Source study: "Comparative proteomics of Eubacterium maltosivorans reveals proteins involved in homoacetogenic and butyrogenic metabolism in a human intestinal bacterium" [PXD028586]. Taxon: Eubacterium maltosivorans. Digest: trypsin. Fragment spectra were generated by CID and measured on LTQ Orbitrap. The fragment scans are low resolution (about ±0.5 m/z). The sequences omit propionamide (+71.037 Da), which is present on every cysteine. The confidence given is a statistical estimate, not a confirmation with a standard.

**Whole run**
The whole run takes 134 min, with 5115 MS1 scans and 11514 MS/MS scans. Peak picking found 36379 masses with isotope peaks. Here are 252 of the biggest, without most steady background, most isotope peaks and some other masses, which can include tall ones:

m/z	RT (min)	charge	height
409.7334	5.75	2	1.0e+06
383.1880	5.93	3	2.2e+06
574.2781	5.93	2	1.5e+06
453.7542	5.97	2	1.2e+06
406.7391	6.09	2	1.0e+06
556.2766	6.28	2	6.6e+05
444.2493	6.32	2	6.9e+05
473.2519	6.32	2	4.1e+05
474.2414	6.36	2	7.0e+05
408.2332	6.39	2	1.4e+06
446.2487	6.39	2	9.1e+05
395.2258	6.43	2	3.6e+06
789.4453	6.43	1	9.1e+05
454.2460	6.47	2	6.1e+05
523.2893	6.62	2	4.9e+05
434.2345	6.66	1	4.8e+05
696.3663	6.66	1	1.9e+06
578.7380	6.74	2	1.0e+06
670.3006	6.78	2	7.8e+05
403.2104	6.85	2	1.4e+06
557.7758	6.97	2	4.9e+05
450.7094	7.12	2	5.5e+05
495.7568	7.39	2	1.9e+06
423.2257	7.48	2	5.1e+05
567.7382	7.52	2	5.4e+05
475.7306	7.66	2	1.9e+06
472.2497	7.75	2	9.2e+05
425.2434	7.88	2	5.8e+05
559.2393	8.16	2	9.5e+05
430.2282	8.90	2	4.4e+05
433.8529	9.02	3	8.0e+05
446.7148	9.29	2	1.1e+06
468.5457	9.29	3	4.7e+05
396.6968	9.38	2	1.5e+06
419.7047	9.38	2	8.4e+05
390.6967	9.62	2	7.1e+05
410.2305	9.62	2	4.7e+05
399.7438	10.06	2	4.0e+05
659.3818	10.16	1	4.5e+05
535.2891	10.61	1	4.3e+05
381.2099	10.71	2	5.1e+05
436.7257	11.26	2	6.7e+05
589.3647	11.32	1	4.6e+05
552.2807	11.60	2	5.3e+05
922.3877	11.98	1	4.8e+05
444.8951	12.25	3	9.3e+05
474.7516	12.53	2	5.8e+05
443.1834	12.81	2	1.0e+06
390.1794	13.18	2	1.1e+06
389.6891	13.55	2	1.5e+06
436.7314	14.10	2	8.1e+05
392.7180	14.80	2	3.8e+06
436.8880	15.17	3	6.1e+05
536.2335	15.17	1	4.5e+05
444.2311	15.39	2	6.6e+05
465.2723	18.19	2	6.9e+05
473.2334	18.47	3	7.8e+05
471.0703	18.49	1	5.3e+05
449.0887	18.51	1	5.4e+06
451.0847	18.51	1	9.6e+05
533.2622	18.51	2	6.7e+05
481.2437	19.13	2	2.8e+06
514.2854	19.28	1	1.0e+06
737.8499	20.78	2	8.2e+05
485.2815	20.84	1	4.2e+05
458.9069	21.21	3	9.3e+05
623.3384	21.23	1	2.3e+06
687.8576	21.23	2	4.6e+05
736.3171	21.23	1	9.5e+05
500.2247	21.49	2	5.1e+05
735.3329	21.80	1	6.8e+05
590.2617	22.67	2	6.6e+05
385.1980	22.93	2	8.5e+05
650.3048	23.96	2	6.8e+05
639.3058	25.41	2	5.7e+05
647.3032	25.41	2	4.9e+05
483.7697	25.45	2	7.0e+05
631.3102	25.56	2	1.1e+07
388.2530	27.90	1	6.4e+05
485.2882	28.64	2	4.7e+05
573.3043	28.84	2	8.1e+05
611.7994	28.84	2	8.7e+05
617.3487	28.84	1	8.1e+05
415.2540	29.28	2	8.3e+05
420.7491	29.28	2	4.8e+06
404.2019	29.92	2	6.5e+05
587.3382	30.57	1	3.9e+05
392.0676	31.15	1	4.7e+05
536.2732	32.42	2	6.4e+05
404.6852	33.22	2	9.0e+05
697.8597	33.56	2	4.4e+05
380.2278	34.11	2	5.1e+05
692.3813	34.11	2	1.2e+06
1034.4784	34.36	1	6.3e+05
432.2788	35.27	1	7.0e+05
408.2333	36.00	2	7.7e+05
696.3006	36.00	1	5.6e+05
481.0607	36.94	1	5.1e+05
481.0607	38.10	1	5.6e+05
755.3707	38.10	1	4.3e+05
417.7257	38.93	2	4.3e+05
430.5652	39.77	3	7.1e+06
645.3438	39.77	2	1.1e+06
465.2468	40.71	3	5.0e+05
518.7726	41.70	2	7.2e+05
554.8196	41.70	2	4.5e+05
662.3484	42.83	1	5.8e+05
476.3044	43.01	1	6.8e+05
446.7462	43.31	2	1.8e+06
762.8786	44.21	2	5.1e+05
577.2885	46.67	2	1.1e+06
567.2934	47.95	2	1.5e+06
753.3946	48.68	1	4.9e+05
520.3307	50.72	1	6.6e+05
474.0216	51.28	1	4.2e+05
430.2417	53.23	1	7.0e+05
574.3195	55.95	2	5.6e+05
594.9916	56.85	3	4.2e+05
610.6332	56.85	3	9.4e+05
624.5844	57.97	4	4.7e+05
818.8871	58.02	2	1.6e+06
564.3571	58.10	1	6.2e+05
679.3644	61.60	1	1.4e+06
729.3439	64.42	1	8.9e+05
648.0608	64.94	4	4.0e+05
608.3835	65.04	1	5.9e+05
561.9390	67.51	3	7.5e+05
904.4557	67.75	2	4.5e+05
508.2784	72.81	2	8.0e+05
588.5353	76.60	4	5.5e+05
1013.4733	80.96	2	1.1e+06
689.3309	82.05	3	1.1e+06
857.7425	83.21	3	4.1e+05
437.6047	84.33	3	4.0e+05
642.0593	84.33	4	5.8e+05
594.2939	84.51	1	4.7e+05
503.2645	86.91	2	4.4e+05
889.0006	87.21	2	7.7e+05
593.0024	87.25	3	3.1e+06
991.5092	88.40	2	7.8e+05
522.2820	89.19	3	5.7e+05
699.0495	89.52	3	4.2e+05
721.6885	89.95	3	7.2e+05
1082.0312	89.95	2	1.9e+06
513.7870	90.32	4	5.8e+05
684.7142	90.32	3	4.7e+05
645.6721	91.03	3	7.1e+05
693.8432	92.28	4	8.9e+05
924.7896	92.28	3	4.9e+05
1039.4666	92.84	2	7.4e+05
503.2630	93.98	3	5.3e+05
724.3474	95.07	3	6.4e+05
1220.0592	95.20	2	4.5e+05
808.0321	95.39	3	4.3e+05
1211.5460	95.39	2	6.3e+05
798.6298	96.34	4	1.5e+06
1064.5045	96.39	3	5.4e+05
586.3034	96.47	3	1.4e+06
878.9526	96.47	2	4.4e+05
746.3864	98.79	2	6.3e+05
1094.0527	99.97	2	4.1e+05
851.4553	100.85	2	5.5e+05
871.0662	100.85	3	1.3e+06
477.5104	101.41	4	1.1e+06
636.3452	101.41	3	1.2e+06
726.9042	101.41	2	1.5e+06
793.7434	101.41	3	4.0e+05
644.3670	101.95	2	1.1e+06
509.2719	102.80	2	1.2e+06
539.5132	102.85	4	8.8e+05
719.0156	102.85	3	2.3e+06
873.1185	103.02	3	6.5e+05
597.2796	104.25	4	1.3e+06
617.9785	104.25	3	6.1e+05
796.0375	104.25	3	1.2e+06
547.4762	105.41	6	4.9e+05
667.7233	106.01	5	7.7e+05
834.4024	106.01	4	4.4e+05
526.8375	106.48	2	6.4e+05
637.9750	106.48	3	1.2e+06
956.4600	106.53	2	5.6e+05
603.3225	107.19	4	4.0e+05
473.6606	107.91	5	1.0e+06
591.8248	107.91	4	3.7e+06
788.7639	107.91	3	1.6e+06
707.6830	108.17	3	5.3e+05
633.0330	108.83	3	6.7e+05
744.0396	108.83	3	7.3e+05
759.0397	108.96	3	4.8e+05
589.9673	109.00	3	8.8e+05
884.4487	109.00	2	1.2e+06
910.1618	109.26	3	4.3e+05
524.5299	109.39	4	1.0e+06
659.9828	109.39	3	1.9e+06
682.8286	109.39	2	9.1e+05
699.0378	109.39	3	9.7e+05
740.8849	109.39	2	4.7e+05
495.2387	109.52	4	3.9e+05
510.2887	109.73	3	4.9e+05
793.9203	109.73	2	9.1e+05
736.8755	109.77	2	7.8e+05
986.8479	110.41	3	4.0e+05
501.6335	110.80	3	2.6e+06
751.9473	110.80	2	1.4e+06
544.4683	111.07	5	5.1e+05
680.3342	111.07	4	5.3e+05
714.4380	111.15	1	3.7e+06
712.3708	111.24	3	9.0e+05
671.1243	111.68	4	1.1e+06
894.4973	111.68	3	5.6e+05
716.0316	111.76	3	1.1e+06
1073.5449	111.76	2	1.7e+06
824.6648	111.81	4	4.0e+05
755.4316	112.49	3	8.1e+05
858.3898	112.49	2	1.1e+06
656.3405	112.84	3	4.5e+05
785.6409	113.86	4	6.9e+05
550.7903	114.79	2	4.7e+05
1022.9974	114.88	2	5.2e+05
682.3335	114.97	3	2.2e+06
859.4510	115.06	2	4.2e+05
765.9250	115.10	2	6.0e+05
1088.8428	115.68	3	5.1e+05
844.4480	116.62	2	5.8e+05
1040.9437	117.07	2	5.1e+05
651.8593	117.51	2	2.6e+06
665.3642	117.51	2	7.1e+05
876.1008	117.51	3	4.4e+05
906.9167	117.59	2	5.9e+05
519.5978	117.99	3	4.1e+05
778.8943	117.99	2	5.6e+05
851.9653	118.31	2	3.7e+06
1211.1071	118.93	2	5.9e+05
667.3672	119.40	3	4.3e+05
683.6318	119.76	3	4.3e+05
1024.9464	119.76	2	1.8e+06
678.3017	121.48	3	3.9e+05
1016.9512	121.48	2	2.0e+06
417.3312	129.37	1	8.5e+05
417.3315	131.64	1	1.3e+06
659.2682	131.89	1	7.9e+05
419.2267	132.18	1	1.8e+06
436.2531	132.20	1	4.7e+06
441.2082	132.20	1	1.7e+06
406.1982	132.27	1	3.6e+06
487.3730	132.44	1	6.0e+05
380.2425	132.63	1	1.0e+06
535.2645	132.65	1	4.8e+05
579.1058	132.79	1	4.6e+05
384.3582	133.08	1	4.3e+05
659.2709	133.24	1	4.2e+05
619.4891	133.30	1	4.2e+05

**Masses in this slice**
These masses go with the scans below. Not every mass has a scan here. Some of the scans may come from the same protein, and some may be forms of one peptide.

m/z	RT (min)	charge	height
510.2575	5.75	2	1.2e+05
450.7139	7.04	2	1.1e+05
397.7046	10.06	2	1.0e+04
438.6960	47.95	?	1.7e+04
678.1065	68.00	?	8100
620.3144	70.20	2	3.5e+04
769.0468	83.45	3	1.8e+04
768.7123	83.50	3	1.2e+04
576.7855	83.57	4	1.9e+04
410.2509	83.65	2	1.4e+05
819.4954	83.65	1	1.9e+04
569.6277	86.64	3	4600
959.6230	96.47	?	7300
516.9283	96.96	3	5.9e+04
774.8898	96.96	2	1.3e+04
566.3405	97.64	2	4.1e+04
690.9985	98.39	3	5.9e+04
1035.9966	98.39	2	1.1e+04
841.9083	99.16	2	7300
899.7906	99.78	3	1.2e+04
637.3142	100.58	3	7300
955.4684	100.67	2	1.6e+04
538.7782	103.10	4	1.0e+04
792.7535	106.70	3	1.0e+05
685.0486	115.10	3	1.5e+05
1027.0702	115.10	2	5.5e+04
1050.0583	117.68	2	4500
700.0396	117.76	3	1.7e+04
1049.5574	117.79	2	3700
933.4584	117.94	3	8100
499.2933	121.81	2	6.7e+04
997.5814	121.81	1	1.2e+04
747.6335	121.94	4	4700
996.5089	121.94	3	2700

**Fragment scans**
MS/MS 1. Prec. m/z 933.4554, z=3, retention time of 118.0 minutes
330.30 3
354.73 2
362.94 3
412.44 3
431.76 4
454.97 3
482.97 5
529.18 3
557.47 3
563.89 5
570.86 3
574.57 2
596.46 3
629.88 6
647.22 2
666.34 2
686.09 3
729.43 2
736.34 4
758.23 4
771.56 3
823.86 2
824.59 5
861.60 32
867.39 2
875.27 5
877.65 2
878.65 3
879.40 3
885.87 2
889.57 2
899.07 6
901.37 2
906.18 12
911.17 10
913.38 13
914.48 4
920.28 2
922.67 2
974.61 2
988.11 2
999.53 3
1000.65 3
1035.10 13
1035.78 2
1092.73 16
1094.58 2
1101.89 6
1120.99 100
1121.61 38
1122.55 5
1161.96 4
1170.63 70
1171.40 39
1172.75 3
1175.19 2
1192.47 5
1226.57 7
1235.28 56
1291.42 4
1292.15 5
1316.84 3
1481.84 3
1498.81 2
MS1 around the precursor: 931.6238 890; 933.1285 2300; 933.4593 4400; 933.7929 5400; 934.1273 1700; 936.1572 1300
Rank 1: SGALEVGDALEQIQEMPYKDLEYAK selected as M+1, probability 55%; alternatively SGALEVGDALEQIQ(+0.98)EMPYKDLEYAK, probability 15%
A deamidated peptide is hard to tell from a heavier isotope of the unmodified one.
From: Nickel pincer cofactor biosynthesis protein LarB (larB, A0A4P9C3N1), if the peptide is right
Ions assigned (first sequence): {"1120.99": "y19++", "1170.63": "y20++ or b12", "1235.28": "y21++", "861.60": "y22+++", "1092.73": "y18++", "1035.10": "y17++", "913.38": "b10", "914.48": "b10 isotope", "878.65": "y14++", "999.53": "y16++", "557.47": "b6", "729.43": "b8"}

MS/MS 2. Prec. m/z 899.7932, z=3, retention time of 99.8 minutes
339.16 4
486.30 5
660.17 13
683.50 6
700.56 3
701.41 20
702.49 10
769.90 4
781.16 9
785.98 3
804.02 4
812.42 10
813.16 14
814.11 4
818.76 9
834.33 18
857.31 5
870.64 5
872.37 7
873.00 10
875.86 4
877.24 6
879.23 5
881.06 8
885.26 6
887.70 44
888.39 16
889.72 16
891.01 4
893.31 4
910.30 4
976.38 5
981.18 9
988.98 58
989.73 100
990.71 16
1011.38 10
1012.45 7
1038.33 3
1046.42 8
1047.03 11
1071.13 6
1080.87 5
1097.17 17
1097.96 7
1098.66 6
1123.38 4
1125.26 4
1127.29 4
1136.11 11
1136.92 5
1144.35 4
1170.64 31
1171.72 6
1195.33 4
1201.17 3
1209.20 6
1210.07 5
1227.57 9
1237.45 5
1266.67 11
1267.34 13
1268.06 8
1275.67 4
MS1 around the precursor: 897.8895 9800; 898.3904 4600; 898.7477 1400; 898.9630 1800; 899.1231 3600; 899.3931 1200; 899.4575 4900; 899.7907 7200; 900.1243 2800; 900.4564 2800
Rank 1: QNIFTDPQKPMRVEPTIYEFNK selected as M+2, probability 85%; alternatively QNIFTDPQKPMRVEPTIYEFN(+0.98)K selected as M+1, probability 10%
A deamidated peptide is hard to tell from a heavier isotope of the unmodified one.
From: Acetyl-CoA synthase subunit gamma (CPZ25_018695, A0A4V1GMH0)
Ions assigned (first sequence): {"988.98": "y16++", "1170.64": "y19++", "701.41": "b6-H2O", "834.33": "b14-H2O++ or b14-NH3++", "1097.17": "y18++", "1047.03": "y17++", "1011.38": "y8", "702.49": "b6-H2O isotope", "818.76": "y20+++", "1227.57": "y20++", "781.16": "y19+++", "1012.45": "y8 isotope", "339.16": "b3-NH3"}

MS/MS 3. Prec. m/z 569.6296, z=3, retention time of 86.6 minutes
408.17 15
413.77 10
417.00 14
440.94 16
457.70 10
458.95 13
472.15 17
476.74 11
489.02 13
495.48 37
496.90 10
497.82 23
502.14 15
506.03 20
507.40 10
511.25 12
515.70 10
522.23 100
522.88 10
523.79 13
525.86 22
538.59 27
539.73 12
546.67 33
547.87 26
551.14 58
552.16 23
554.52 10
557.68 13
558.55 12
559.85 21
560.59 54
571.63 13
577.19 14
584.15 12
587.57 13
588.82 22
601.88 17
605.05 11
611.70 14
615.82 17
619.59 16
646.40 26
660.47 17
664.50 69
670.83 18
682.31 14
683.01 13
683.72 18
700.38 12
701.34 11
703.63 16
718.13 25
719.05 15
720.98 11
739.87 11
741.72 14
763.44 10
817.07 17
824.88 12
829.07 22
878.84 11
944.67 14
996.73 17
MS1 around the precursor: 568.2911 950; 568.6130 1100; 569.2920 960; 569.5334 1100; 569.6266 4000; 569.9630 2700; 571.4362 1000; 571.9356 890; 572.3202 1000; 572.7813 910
Rank 1: ELRN(+0.98)GFPEVIYSPGK, probability 90%
From: Nickel pincer cofactor biosynthesis protein LarB (larB, A0A4P9C3N1)
Ions assigned: {"522.23": "b9++", "664.50": "y6", "551.14": "y5", "495.48": "y9++", "718.13": "b6", "552.16": "y5 isotope", "660.47": "b11++", "408.17": "b7++", "719.05": "b6 isotope", "763.44": "y7"}

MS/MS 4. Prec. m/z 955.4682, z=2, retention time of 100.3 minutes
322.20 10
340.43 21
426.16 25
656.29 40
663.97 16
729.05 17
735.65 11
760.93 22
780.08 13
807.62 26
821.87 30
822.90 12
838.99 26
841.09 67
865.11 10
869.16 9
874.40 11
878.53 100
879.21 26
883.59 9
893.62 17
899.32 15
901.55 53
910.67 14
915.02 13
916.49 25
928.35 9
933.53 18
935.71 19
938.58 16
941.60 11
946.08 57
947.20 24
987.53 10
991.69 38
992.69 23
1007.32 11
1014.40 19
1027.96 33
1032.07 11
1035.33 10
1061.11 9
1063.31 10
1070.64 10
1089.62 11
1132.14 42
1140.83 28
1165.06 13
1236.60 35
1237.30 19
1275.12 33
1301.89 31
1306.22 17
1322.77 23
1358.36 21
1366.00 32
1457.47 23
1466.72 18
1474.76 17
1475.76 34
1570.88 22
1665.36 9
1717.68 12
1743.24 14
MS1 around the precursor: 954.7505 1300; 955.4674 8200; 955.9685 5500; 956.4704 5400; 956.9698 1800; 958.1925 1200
Rank 1: IGTGDTECALGGETVLFR, probability 99%
From: Acetyl-CoA synthase subunit gamma (CPZ25_018695, A0A4V1GMH0)
Ions assigned: {"878.53": "y8", "946.08": "prec-H2O++", "901.55": "b9-H2O", "656.29": "b7-H2O", "991.69": "y9", "1236.60": "y11", "1475.76": "b15", "1366.00": "y12", "426.16": "b5-H2O", "992.69": "y9 isotope", "1570.88": "b16-H2O", "1014.40": "b10-H2O", "1466.72": "y13", "899.32": "y17++", "1089.62": "b11", "322.20": "y2"}

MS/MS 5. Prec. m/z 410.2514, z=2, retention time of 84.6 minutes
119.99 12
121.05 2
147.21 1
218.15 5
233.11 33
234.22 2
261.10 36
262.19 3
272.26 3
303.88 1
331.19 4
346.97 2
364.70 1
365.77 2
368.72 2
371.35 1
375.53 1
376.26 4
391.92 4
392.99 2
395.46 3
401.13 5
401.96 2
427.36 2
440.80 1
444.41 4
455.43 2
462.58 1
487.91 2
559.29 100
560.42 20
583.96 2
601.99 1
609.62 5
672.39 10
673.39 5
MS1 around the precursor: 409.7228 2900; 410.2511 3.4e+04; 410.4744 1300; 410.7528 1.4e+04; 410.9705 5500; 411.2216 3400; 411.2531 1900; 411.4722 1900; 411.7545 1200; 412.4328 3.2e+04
Rank 1: FLDLIAK, probability 99%
From: Acetyl-CoA synthase subunit gamma (CPZ25_018695, A0A4V1GMH0)
Ions assigned: {"559.29": "y5", "261.10": "b2", "233.11": "a2", "560.42": "y5 isotope", "672.39": "y6", "673.39": "b6", "218.15": "y2", "444.41": "y4", "376.26": "b3", "331.19": "y3"}

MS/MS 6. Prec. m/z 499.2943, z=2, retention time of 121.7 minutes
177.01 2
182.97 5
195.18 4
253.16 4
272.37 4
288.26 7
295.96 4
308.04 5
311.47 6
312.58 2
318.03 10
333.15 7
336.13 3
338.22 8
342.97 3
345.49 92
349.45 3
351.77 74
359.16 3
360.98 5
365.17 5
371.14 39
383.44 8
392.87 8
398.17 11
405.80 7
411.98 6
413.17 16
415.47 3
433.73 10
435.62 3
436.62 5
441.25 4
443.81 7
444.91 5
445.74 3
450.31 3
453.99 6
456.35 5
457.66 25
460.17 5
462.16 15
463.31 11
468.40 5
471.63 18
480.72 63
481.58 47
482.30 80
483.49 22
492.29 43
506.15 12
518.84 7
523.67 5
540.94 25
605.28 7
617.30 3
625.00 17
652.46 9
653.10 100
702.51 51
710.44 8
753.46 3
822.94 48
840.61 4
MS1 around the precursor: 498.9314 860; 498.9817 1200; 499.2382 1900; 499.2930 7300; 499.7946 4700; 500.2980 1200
Rank 1: (-17.03)-QALPLFGLR, probability 99%
From: Acetyl-CoA synthase subunit gamma (CPZ25_018695, A0A4V1GMH0)
Ions assigned: {"653.10": "b6", "351.77": "y6++", "702.51": "y6", "492.29": "y4", "506.15": "b5", "710.44": "b7", "605.28": "y5", "288.26": "y2", "182.97": "b2", "295.96": "b3"}

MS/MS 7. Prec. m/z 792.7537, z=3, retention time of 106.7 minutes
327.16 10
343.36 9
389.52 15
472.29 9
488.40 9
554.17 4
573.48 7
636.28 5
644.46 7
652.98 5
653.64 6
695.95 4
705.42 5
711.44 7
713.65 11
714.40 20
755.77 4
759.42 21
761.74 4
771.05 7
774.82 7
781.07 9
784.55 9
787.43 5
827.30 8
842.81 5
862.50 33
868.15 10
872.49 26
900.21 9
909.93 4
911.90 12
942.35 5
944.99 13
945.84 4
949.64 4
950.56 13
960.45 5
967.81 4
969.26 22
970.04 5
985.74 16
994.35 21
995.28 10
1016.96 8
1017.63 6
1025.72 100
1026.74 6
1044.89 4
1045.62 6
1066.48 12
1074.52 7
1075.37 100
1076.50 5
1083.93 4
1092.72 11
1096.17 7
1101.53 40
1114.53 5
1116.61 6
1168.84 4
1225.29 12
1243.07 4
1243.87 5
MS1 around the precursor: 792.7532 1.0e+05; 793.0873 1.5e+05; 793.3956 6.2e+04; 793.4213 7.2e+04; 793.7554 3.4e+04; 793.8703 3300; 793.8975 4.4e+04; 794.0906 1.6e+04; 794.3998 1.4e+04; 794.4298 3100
Rank 1: NLVLNVGDSSVKEAYNNAVTIR, probability 99%
From: Acetyl-CoA synthase subunit gamma (CPZ25_018695, A0A4V1GMH0)
Ions assigned: {"1075.37": "y20++", "1025.72": "y19++", "1101.53": "b21++", "862.50": "y16++", "969.26": "y18++", "994.35": "b19++", "985.74": "b19-H2O++", "389.52": "y3", "944.99": "b18++", "950.56": "y8", "911.90": "y17++", "1092.72": "b21-H2O++", "327.16": "b3", "488.40": "y4", "787.43": "y7"}

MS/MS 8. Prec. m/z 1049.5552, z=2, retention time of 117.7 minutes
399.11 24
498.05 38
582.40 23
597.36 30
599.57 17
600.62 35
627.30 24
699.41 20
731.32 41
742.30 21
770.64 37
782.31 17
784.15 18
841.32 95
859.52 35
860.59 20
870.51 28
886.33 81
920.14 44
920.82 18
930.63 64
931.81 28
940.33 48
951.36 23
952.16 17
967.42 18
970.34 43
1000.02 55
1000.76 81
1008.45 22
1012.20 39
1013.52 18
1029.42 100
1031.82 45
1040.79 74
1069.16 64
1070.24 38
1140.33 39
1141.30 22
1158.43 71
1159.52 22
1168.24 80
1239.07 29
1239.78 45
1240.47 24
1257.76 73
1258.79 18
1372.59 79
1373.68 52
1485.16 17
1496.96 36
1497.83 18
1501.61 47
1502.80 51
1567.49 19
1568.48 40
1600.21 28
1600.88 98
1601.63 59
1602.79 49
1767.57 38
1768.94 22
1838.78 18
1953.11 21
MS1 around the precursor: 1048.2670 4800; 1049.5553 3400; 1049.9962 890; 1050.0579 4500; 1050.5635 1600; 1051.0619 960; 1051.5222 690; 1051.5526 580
Rank 1: VPMAVVEDVEVAKEAAEAIK, probability 99%
From: Acetyl-CoA synthase subunit gamma (CPZ25_018695, A0A4V1GMH0)
Ions assigned: {"1029.42": "y10", "1600.88": "y15", "841.32": "b8", "886.33": "y17++", "1372.59": "y13", "1040.79": "prec-H2O++", "1257.76": "y12", "1158.43": "y11", "930.63": "y9", "1000.02": "y19++", "1373.68": "y13 isotope", "1502.80": "y14 isotope", "940.33": "b9", "1501.61": "y14", "731.32": "y7", "1767.57": "b17", "498.05": "b5", "859.52": "y8", "597.36": "b6", "931.81": "y9 isotope", "399.11": "b4", "1240.47": "y12-NH3", "951.36": "y18++", "1159.52": "y11 isotope", "742.30": "y14-H2O++", "860.59": "y8 isotope", "1567.49": "b15", "1838.78": "b18", "1258.79": "y12 isotope"}

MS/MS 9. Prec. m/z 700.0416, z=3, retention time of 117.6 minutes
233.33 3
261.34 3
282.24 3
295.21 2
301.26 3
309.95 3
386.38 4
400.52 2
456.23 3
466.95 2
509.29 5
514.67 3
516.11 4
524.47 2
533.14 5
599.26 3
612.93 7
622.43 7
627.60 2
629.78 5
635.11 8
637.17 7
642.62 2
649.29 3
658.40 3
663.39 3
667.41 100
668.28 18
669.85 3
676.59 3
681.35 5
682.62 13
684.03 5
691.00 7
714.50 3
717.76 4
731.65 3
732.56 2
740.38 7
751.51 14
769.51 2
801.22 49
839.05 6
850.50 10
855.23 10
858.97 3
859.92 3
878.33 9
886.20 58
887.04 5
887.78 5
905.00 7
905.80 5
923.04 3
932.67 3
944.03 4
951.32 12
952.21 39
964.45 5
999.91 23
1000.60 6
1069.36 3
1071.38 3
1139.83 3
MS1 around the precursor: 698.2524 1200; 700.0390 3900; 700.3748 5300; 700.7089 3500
Same neutral mass as scan 8, in a different charge state and at about the same time. The peaks in common include scan 8's y17++, y18++ and y19++.
Rank 1: VPMAVVEDVEVAKEAAEAIK, probability 99%
From: Acetyl-CoA synthase subunit gamma (CPZ25_018695, A0A4V1GMH0)
Ions assigned: {"667.41": "y19+++", "886.20": "y17++", "801.22": "y15++", "999.91": "y19++", "751.51": "y14++", "951.32": "y18++", "850.50": "y16++"}

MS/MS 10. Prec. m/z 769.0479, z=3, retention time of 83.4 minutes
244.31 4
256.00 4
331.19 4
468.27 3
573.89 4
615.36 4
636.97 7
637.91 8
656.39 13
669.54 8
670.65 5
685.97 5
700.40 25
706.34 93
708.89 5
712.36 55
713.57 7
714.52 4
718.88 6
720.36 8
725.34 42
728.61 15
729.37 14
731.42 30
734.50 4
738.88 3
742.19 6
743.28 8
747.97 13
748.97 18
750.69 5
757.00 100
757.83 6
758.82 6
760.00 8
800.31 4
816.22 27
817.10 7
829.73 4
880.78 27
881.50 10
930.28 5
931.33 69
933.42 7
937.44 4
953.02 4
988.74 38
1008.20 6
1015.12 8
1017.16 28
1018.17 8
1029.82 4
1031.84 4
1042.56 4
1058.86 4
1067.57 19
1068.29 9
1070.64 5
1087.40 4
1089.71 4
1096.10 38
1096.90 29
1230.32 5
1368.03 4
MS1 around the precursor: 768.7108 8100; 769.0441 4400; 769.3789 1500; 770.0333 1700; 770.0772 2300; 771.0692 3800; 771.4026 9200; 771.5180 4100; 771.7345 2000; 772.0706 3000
Rank 1: IGTGDTECALGGETVLFRHEK selected as M+1, probability 99%
From: Acetyl-CoA synthase subunit gamma (CPZ25_018695, A0A4V1GMH0)
Ions assigned: {"931.33": "y16++", "712.36": "y19+++", "988.74": "y17++", "1096.10": "y20++", "731.42": "y20+++", "1017.16": "y18++", "816.22": "y14++", "880.78": "y15++", "1067.57": "y19++", "656.39": "b7-H2O", "1015.12": "b19++", "636.97": "y11++", "244.31": "a3", "573.89": "b12++"}

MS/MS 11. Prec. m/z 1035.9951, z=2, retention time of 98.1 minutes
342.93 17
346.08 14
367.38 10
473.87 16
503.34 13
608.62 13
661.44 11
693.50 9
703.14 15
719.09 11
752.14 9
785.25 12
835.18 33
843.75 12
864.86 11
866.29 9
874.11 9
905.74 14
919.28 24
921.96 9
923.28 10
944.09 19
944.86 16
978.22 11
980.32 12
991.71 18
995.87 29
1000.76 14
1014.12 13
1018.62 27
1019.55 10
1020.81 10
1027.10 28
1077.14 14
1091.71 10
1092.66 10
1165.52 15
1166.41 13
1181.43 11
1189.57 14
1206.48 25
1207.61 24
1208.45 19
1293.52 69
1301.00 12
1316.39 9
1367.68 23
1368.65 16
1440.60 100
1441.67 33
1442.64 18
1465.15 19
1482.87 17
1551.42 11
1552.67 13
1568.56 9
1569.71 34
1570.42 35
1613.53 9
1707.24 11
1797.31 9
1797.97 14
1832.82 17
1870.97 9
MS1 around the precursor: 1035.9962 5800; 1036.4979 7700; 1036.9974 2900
Rank 1: ALFAVEFSDADSDDEIAKK, probability 99%
From: Acetyl-CoA synthase subunit gamma (CPZ25_018695, A0A4V1GMH0)
Ions assigned: {"1440.60": "y13", "1293.52": "y12", "1569.71": "y14", "835.18": "y15++", "1441.67": "y13 isotope", "1027.10": "prec-H2O++", "1206.48": "y11", "1207.61": "y11 isotope", "944.09": "y17++", "346.08": "y3", "785.25": "y14++", "980.32": "b9"}

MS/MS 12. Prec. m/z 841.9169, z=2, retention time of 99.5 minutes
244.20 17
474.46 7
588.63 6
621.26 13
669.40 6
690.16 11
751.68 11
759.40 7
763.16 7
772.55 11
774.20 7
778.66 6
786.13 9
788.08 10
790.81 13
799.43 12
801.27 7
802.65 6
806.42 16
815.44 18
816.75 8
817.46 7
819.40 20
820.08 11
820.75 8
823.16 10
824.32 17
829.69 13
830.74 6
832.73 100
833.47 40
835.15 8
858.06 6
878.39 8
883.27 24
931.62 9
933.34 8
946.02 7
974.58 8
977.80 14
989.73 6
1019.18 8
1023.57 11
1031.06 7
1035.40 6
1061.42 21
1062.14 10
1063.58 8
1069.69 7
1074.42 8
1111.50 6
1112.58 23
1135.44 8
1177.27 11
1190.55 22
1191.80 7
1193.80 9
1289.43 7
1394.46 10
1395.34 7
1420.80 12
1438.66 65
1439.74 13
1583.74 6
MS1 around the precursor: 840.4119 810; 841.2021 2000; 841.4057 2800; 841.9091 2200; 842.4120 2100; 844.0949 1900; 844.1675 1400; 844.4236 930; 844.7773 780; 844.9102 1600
Rank 1: SLLSEEMRDEFTPK selected as M+1, probability 98%
From: ATP-dependent protease ATPase subunit HslU (CPZ25_004790, A0A2A5TG64)
Ions assigned: {"832.73": "prec-H2O++", "1438.66": "b12", "1190.55": "b10", "1061.42": "b9", "244.20": "y2", "621.26": "y5", "1439.74": "b12 isotope", "1420.80": "b12-H2O", "1023.57": "y8", "772.55": "b7-H2O", "1135.44": "y9-NH3", "669.40": "b11++"}

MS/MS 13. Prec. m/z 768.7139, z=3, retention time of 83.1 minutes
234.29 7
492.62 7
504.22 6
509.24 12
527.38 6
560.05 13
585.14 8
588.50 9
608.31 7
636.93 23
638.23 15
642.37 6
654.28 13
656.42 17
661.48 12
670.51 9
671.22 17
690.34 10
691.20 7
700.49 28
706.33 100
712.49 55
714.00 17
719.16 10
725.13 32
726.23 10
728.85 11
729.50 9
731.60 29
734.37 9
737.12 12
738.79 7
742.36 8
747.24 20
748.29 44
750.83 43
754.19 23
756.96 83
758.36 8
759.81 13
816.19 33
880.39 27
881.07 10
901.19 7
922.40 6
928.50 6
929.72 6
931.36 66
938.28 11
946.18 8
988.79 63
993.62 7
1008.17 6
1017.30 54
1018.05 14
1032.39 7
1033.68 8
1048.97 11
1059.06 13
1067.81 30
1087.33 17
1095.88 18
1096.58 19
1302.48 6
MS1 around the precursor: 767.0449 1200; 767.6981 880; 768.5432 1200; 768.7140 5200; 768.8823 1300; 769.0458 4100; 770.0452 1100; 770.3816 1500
Rank 1: IGTGDTECALGGETVLFRHEK, probability 99%
From: Acetyl-CoA synthase subunit gamma (CPZ25_018695, A0A4V1GMH0)
Ions assigned: {"931.36": "y16++", "988.79": "y17++", "712.49": "y19+++", "1017.30": "y18++", "816.19": "y14++", "1067.81": "y19++", "880.39": "y15++", "636.93": "y11++", "1095.88": "y20++", "656.42": "b7-H2O", "638.23": "b13++", "728.85": "y13++", "1032.39": "b10", "608.31": "y10++", "928.50": "y7", "1008.17": "y18-H2O++", "527.38": "b6-H2O"}

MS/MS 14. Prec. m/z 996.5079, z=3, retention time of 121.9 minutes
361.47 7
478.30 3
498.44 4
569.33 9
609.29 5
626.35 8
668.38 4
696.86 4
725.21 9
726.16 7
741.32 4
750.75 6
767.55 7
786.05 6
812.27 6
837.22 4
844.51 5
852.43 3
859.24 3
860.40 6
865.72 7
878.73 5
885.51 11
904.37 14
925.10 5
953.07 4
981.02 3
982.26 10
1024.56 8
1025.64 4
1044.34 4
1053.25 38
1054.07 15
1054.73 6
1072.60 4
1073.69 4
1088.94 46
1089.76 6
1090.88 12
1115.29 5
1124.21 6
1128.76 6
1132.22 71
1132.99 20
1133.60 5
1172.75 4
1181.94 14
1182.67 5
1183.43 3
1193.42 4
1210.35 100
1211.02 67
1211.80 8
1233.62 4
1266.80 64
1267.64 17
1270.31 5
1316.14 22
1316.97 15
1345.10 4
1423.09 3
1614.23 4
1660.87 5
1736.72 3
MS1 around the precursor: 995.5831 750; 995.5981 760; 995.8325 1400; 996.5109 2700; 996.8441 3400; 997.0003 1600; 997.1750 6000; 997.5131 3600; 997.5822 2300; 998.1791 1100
Rank 1: AADVVLGVSAGSIEELHDTVEKIEASGYK, probability 90%
From: Acetyl-CoA synthase subunit gamma (CPZ25_018695, A0A4V1GMH0)
Ions assigned: {"1210.35": "y23++", "1132.22": "y21++", "1266.80": "y24++", "1088.94": "y20++", "1053.25": "y19++", "1316.14": "y25++", "1181.94": "y22++", "982.26": "b20++", "569.33": "b6", "626.35": "b7", "981.02": "y17++"}

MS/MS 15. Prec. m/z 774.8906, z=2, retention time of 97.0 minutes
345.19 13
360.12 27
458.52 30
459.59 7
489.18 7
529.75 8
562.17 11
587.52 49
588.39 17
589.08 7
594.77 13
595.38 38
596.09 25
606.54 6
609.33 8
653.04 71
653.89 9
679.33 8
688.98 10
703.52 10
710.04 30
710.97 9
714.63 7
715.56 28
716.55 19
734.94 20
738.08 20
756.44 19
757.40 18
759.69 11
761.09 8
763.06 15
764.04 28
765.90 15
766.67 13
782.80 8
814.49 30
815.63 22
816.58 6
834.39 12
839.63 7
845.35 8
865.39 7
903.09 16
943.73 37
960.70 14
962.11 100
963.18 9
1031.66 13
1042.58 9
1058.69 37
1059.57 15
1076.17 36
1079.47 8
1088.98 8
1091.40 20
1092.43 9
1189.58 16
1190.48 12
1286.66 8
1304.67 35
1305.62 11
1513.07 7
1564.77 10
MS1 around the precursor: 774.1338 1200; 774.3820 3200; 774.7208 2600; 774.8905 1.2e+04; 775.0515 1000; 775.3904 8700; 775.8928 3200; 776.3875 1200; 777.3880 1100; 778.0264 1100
Rank 1: MIDMDEVKEIGLR, probability 99%
From: ATP-dependent protease ATPase subunit HslU (CPZ25_004790, A0A2A5TG64)
Ions assigned: {"653.04": "y11++", "587.52": "y5", "595.38": "y10++", "943.73": "y8", "1058.69": "y9", "1304.67": "y11", "814.49": "y7", "458.52": "y4", "715.56": "y6", "360.12": "b3", "1091.40": "b9", "588.39": "y5 isotope", "1189.58": "y10", "1059.57": "y9 isotope", "765.90": "prec-H2O++", "345.19": "y3", "1190.48": "y10 isotope", "834.39": "b7", "1305.62": "y11 isotope", "1092.43": "b9 isotope", "529.75": "y9++", "1286.66": "y11-H2O", "459.59": "y4 isotope"}

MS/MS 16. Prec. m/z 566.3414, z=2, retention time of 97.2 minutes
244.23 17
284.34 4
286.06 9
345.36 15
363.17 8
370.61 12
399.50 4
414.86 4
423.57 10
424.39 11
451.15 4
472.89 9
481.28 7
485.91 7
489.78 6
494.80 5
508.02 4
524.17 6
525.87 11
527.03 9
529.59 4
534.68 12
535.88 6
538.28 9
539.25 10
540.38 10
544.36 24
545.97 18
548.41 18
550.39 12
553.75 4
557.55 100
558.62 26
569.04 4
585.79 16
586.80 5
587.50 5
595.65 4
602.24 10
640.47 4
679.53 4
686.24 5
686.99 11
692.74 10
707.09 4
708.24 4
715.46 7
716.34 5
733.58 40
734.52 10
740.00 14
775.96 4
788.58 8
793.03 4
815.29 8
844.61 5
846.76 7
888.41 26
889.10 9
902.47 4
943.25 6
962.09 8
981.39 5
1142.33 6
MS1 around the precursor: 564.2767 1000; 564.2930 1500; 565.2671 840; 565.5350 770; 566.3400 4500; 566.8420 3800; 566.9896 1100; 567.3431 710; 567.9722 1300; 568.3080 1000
Rank 1: GLDIFKLTPK, probability 99%
From: Acetyl-CoA synthase subunit gamma (CPZ25_018695, A0A4V1GMH0)
Ions assigned: {"557.55": "prec-H2O++", "733.58": "y6", "888.41": "b8", "244.23": "y2", "345.36": "y3", "734.52": "y6 isotope", "286.06": "b3", "538.28": "y9++", "715.46": "y6-H2O", "846.76": "y7"}

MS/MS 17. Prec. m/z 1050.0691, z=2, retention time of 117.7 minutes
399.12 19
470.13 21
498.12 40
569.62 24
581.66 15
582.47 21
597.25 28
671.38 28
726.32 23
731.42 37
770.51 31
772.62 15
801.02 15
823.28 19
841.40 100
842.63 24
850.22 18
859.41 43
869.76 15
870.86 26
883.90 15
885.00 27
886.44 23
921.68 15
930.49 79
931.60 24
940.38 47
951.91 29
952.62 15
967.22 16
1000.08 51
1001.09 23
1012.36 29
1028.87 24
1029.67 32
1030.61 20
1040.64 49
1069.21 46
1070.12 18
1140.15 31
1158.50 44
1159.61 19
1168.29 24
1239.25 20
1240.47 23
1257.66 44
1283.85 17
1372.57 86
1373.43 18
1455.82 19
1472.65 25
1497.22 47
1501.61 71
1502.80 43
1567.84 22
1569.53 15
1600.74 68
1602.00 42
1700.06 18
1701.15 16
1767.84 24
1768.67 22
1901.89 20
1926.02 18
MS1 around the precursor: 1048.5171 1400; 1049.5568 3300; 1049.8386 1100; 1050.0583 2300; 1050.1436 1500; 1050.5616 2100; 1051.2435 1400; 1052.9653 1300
Rank 1: VPMAVVEDVEVAKEAAEAIK selected as M+1, probability 99%
From: Acetyl-CoA synthase subunit gamma (CPZ25_018695, A0A4V1GMH0)
Ions assigned: {"841.40": "b8", "1372.57": "y13", "930.49": "y9", "1501.61": "y14", "1600.74": "y15", "1000.08": "y19++", "1040.64": "prec-H2O++", "940.38": "b9", "1069.21": "b10", "1257.66": "y12", "1158.50": "y11", "859.41": "y8", "1502.80": "y14 isotope", "498.12": "b5", "731.42": "y7", "1029.67": "y10", "951.91": "y18++", "597.25": "b6", "1767.84": "b17", "1168.29": "b11", "931.60": "y9 isotope", "726.32": "b7", "1768.67": "b17 isotope", "1567.84": "b15", "470.13": "a5", "1030.61": "y10 isotope", "1901.89": "y18", "1159.61": "y11 isotope", "823.28": "b8-H2O", "399.12": "b4", "1373.43": "y13 isotope", "1070.12": "b10 isotope", "1700.06": "y16", "1701.15": "y16 isotope", "801.02": "y15++"}

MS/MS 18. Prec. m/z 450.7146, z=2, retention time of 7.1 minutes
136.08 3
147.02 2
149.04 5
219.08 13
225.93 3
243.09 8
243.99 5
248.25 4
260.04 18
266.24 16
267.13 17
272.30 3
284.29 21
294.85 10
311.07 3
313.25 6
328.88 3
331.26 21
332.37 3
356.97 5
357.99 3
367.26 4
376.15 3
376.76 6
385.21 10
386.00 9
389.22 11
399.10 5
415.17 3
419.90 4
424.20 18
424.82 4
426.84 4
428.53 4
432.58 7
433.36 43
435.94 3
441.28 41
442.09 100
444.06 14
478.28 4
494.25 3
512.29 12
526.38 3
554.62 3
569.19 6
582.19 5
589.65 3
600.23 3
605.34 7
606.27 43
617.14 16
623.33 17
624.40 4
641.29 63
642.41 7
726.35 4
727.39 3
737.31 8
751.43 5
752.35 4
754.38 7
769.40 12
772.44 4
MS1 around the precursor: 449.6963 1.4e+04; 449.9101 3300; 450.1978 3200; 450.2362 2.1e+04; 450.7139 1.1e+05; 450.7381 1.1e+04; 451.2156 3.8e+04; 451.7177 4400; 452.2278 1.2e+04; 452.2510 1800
Rank 1: MQELDHK, probability 99%
From: XRE family transcriptional regulator (CPZ25_014255, A0A4P9CA74)
Ions assigned: {"442.09": "prec-H2O++", "641.29": "y5", "284.29": "y2", "260.04": "b2", "623.33": "y5-H2O", "267.13": "y2-NH3", "617.14": "b5", "266.24": "y2-H2O", "769.40": "y6", "512.29": "y4", "389.22": "b3", "385.21": "y6++", "243.09": "b2-NH3", "737.31": "b6-NH3", "642.41": "y5 isotope", "754.38": "b6", "399.10": "y3", "751.43": "y6-H2O", "494.25": "y4-H2O", "600.23": "b5-NH3", "147.02": "y1"}

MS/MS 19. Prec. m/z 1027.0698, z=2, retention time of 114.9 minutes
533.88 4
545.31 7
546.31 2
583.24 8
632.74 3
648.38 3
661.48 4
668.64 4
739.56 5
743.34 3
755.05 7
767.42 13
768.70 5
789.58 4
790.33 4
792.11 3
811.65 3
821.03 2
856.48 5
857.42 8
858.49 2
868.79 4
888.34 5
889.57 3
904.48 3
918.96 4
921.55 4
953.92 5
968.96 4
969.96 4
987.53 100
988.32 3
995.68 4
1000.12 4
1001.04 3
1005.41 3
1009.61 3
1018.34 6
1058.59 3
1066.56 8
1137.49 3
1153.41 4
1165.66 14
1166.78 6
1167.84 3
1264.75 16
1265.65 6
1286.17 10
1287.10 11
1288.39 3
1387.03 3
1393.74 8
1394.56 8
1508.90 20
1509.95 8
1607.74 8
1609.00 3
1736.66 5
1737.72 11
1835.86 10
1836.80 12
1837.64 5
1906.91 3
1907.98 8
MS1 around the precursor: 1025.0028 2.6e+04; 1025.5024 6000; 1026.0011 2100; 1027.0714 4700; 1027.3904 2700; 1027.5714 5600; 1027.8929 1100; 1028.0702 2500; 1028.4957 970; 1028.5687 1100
Rank 1: VIELGRVPMAVVEDVEVAK, probability 99%
From: Acetyl-CoA synthase subunit gamma (CPZ25_018695, A0A4V1GMH0)
Ions assigned: {"987.53": "y9", "1508.90": "b14", "1264.75": "b12", "1165.66": "b11", "767.42": "b7", "1836.80": "b17 isotope", "1835.86": "b17", "1509.95": "b14 isotope", "1394.56": "b13 isotope", "1607.74": "b15", "1393.74": "b13", "1066.56": "b10", "545.31": "y5", "1265.65": "b12 isotope", "1166.78": "b11 isotope", "739.56": "a7", "856.48": "y16++", "888.34": "y8", "995.68": "b9", "1906.91": "b18", "1058.59": "y10", "546.31": "y5 isotope"}

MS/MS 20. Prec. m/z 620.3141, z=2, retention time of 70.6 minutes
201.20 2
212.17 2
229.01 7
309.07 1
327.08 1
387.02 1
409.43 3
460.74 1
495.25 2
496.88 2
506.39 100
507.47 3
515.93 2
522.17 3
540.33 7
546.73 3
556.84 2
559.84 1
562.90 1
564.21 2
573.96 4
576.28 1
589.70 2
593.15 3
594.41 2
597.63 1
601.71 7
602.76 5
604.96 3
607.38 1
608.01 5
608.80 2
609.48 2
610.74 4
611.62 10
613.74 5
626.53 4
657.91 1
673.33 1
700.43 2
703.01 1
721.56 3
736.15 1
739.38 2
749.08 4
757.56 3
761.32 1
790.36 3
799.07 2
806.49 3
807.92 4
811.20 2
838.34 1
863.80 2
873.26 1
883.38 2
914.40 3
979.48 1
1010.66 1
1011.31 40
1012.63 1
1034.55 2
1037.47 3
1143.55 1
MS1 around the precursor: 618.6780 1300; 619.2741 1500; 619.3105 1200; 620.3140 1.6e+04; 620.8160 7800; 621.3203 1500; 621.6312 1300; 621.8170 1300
Rank 1: VEPTIYEFNK, probability 95%
From: Acetyl-CoA synthase subunit gamma (CPZ25_018695, A0A4V1GMH0)
Ions assigned: {"506.39": "y8++", "1011.31": "y8", "540.33": "b5", "229.01": "b2", "522.17": "b5-H2O", "914.40": "y7", "201.20": "a2", "700.43": "y5"}

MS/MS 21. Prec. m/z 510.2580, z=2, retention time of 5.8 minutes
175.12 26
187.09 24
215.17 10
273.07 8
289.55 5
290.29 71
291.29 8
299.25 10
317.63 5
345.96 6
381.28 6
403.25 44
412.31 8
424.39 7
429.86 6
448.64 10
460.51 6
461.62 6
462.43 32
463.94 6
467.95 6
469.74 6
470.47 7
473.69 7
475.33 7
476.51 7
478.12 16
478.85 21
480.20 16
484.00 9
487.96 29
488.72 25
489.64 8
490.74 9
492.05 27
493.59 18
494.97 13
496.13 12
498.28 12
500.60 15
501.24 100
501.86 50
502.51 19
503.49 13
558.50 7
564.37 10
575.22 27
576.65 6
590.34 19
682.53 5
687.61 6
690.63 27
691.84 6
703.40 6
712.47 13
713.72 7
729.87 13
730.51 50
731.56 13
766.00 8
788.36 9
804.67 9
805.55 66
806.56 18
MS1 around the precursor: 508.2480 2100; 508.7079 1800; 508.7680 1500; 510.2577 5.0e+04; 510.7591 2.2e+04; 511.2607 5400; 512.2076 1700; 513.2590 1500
Rank 1: TNTLKGDDR, probability 75%
From: Acetyl-CoA synthase subunit gamma (CPZ25_018695, A0A4V1GMH0), if the peptide is right
Ions assigned: {"501.24": "prec-H2O++", "290.29": "y2", "730.51": "b7", "462.43": "y4", "175.12": "y1", "590.34": "y5", "731.56": "b7 isotope", "712.47": "b7-H2O", "299.25": "b3-H2O", "804.67": "y7", "412.31": "b4-H2O", "558.50": "b5", "703.40": "y6"}

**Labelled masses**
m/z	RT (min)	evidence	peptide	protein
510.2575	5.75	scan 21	TNTLKGDDR (uncertain)	Acetyl-CoA synthase subunit gamma (A0A4V1GMH0), if the peptide is right
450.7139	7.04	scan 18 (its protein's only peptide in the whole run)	MQELDHK	XRE family transcriptional regulator (A0A4P9CA74) (rests on one peptide)
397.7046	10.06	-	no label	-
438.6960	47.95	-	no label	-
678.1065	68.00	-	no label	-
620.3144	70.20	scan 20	VEPTIYEFNK	Acetyl-CoA synthase subunit gamma (A0A4V1GMH0)
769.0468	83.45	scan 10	IGTGDTECALGGETVLFRHEK selected as M+1	Acetyl-CoA synthase subunit gamma (A0A4V1GMH0)
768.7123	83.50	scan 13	IGTGDTECALGGETVLFRHEK	Acetyl-CoA synthase subunit gamma (A0A4V1GMH0)
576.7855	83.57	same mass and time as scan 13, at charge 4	IGTGDTECALGGETVLFRHEK	Acetyl-CoA synthase subunit gamma (A0A4V1GMH0)
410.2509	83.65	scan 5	FLDLIAK	Acetyl-CoA synthase subunit gamma (A0A4V1GMH0)
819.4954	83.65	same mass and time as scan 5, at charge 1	FLDLIAK	Acetyl-CoA synthase subunit gamma (A0A4V1GMH0)
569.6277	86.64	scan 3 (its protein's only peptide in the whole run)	ELRN(+0.98)GFPEVIYSPGK	larB (rests on one peptide)
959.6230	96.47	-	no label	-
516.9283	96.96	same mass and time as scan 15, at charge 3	MIDMDEVKEIGLR	ATP-dependent protease ATPase subunit HslU (A0A2A5TG64)
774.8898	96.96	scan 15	MIDMDEVKEIGLR	ATP-dependent protease ATPase subunit HslU (A0A2A5TG64)
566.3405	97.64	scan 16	GLDIFKLTPK	Acetyl-CoA synthase subunit gamma (A0A4V1GMH0)
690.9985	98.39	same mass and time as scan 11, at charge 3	ALFAVEFSDADSDDEIAKK	Acetyl-CoA synthase subunit gamma (A0A4V1GMH0)
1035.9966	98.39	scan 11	ALFAVEFSDADSDDEIAKK	Acetyl-CoA synthase subunit gamma (A0A4V1GMH0)
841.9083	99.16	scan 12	SLLSEEMRDEFTPK selected as M+1	ATP-dependent protease ATPase subunit HslU (A0A2A5TG64)
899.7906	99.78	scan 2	QNIFTDPQKPMRVEPTIYEFNK selected as M+2	Acetyl-CoA synthase subunit gamma (A0A4V1GMH0)
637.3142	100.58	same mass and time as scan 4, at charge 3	IGTGDTECALGGETVLFR	Acetyl-CoA synthase subunit gamma (A0A4V1GMH0)
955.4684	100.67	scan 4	IGTGDTECALGGETVLFR	Acetyl-CoA synthase subunit gamma (A0A4V1GMH0)
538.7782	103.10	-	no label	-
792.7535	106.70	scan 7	NLVLNVGDSSVKEAYNNAVTIR	Acetyl-CoA synthase subunit gamma (A0A4V1GMH0)
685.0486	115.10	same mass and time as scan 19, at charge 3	VIELGRVPMAVVEDVEVAK	Acetyl-CoA synthase subunit gamma (A0A4V1GMH0)
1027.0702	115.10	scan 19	VIELGRVPMAVVEDVEVAK	Acetyl-CoA synthase subunit gamma (A0A4V1GMH0)
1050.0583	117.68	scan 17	VPMAVVEDVEVAKEAAEAIK selected as M+1	Acetyl-CoA synthase subunit gamma (A0A4V1GMH0)
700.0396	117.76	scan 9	VPMAVVEDVEVAKEAAEAIK	Acetyl-CoA synthase subunit gamma (A0A4V1GMH0)
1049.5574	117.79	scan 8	VPMAVVEDVEVAKEAAEAIK	Acetyl-CoA synthase subunit gamma (A0A4V1GMH0)
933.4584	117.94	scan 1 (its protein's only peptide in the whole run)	SGALEVGDALEQIQEMPYKDLEYAK selected as M+1 (uncertain)	larB, if the peptide is right (rests on one peptide)
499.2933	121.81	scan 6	(-17.03)-QALPLFGLR	Acetyl-CoA synthase subunit gamma (A0A4V1GMH0)
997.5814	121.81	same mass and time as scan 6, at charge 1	(-17.03)-QALPLFGLR	Acetyl-CoA synthase subunit gamma (A0A4V1GMH0)
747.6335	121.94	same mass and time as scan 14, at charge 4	AADVVLGVSAGSIEELHDTVEKIEASGYK	Acetyl-CoA synthase subunit gamma (A0A4V1GMH0)
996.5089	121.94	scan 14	AADVVLGVSAGSIEELHDTVEKIEASGYK	Acetyl-CoA synthase subunit gamma (A0A4V1GMH0)

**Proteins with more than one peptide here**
- Scans 2, 4, 5, 6, 7, 8, 9, 10, 11, 13, 14, 16, 17, 19 and 20: 12 peptides of Acetyl-CoA synthase subunit gamma (CPZ25_018695, A0A4V1GMH0). These scans cover residues 5-14, 66-86, 92-110, 142-174, 197-247 and 300-330 of its 448 residues. Scan 21 may belong here too.
- Scans 12 and 15: 2 peptides of ATP-dependent protease ATPase subunit HslU (CPZ25_004790, A0A2A5TG64). These scans cover residues 40-53 and 263-275 of its 473 residues.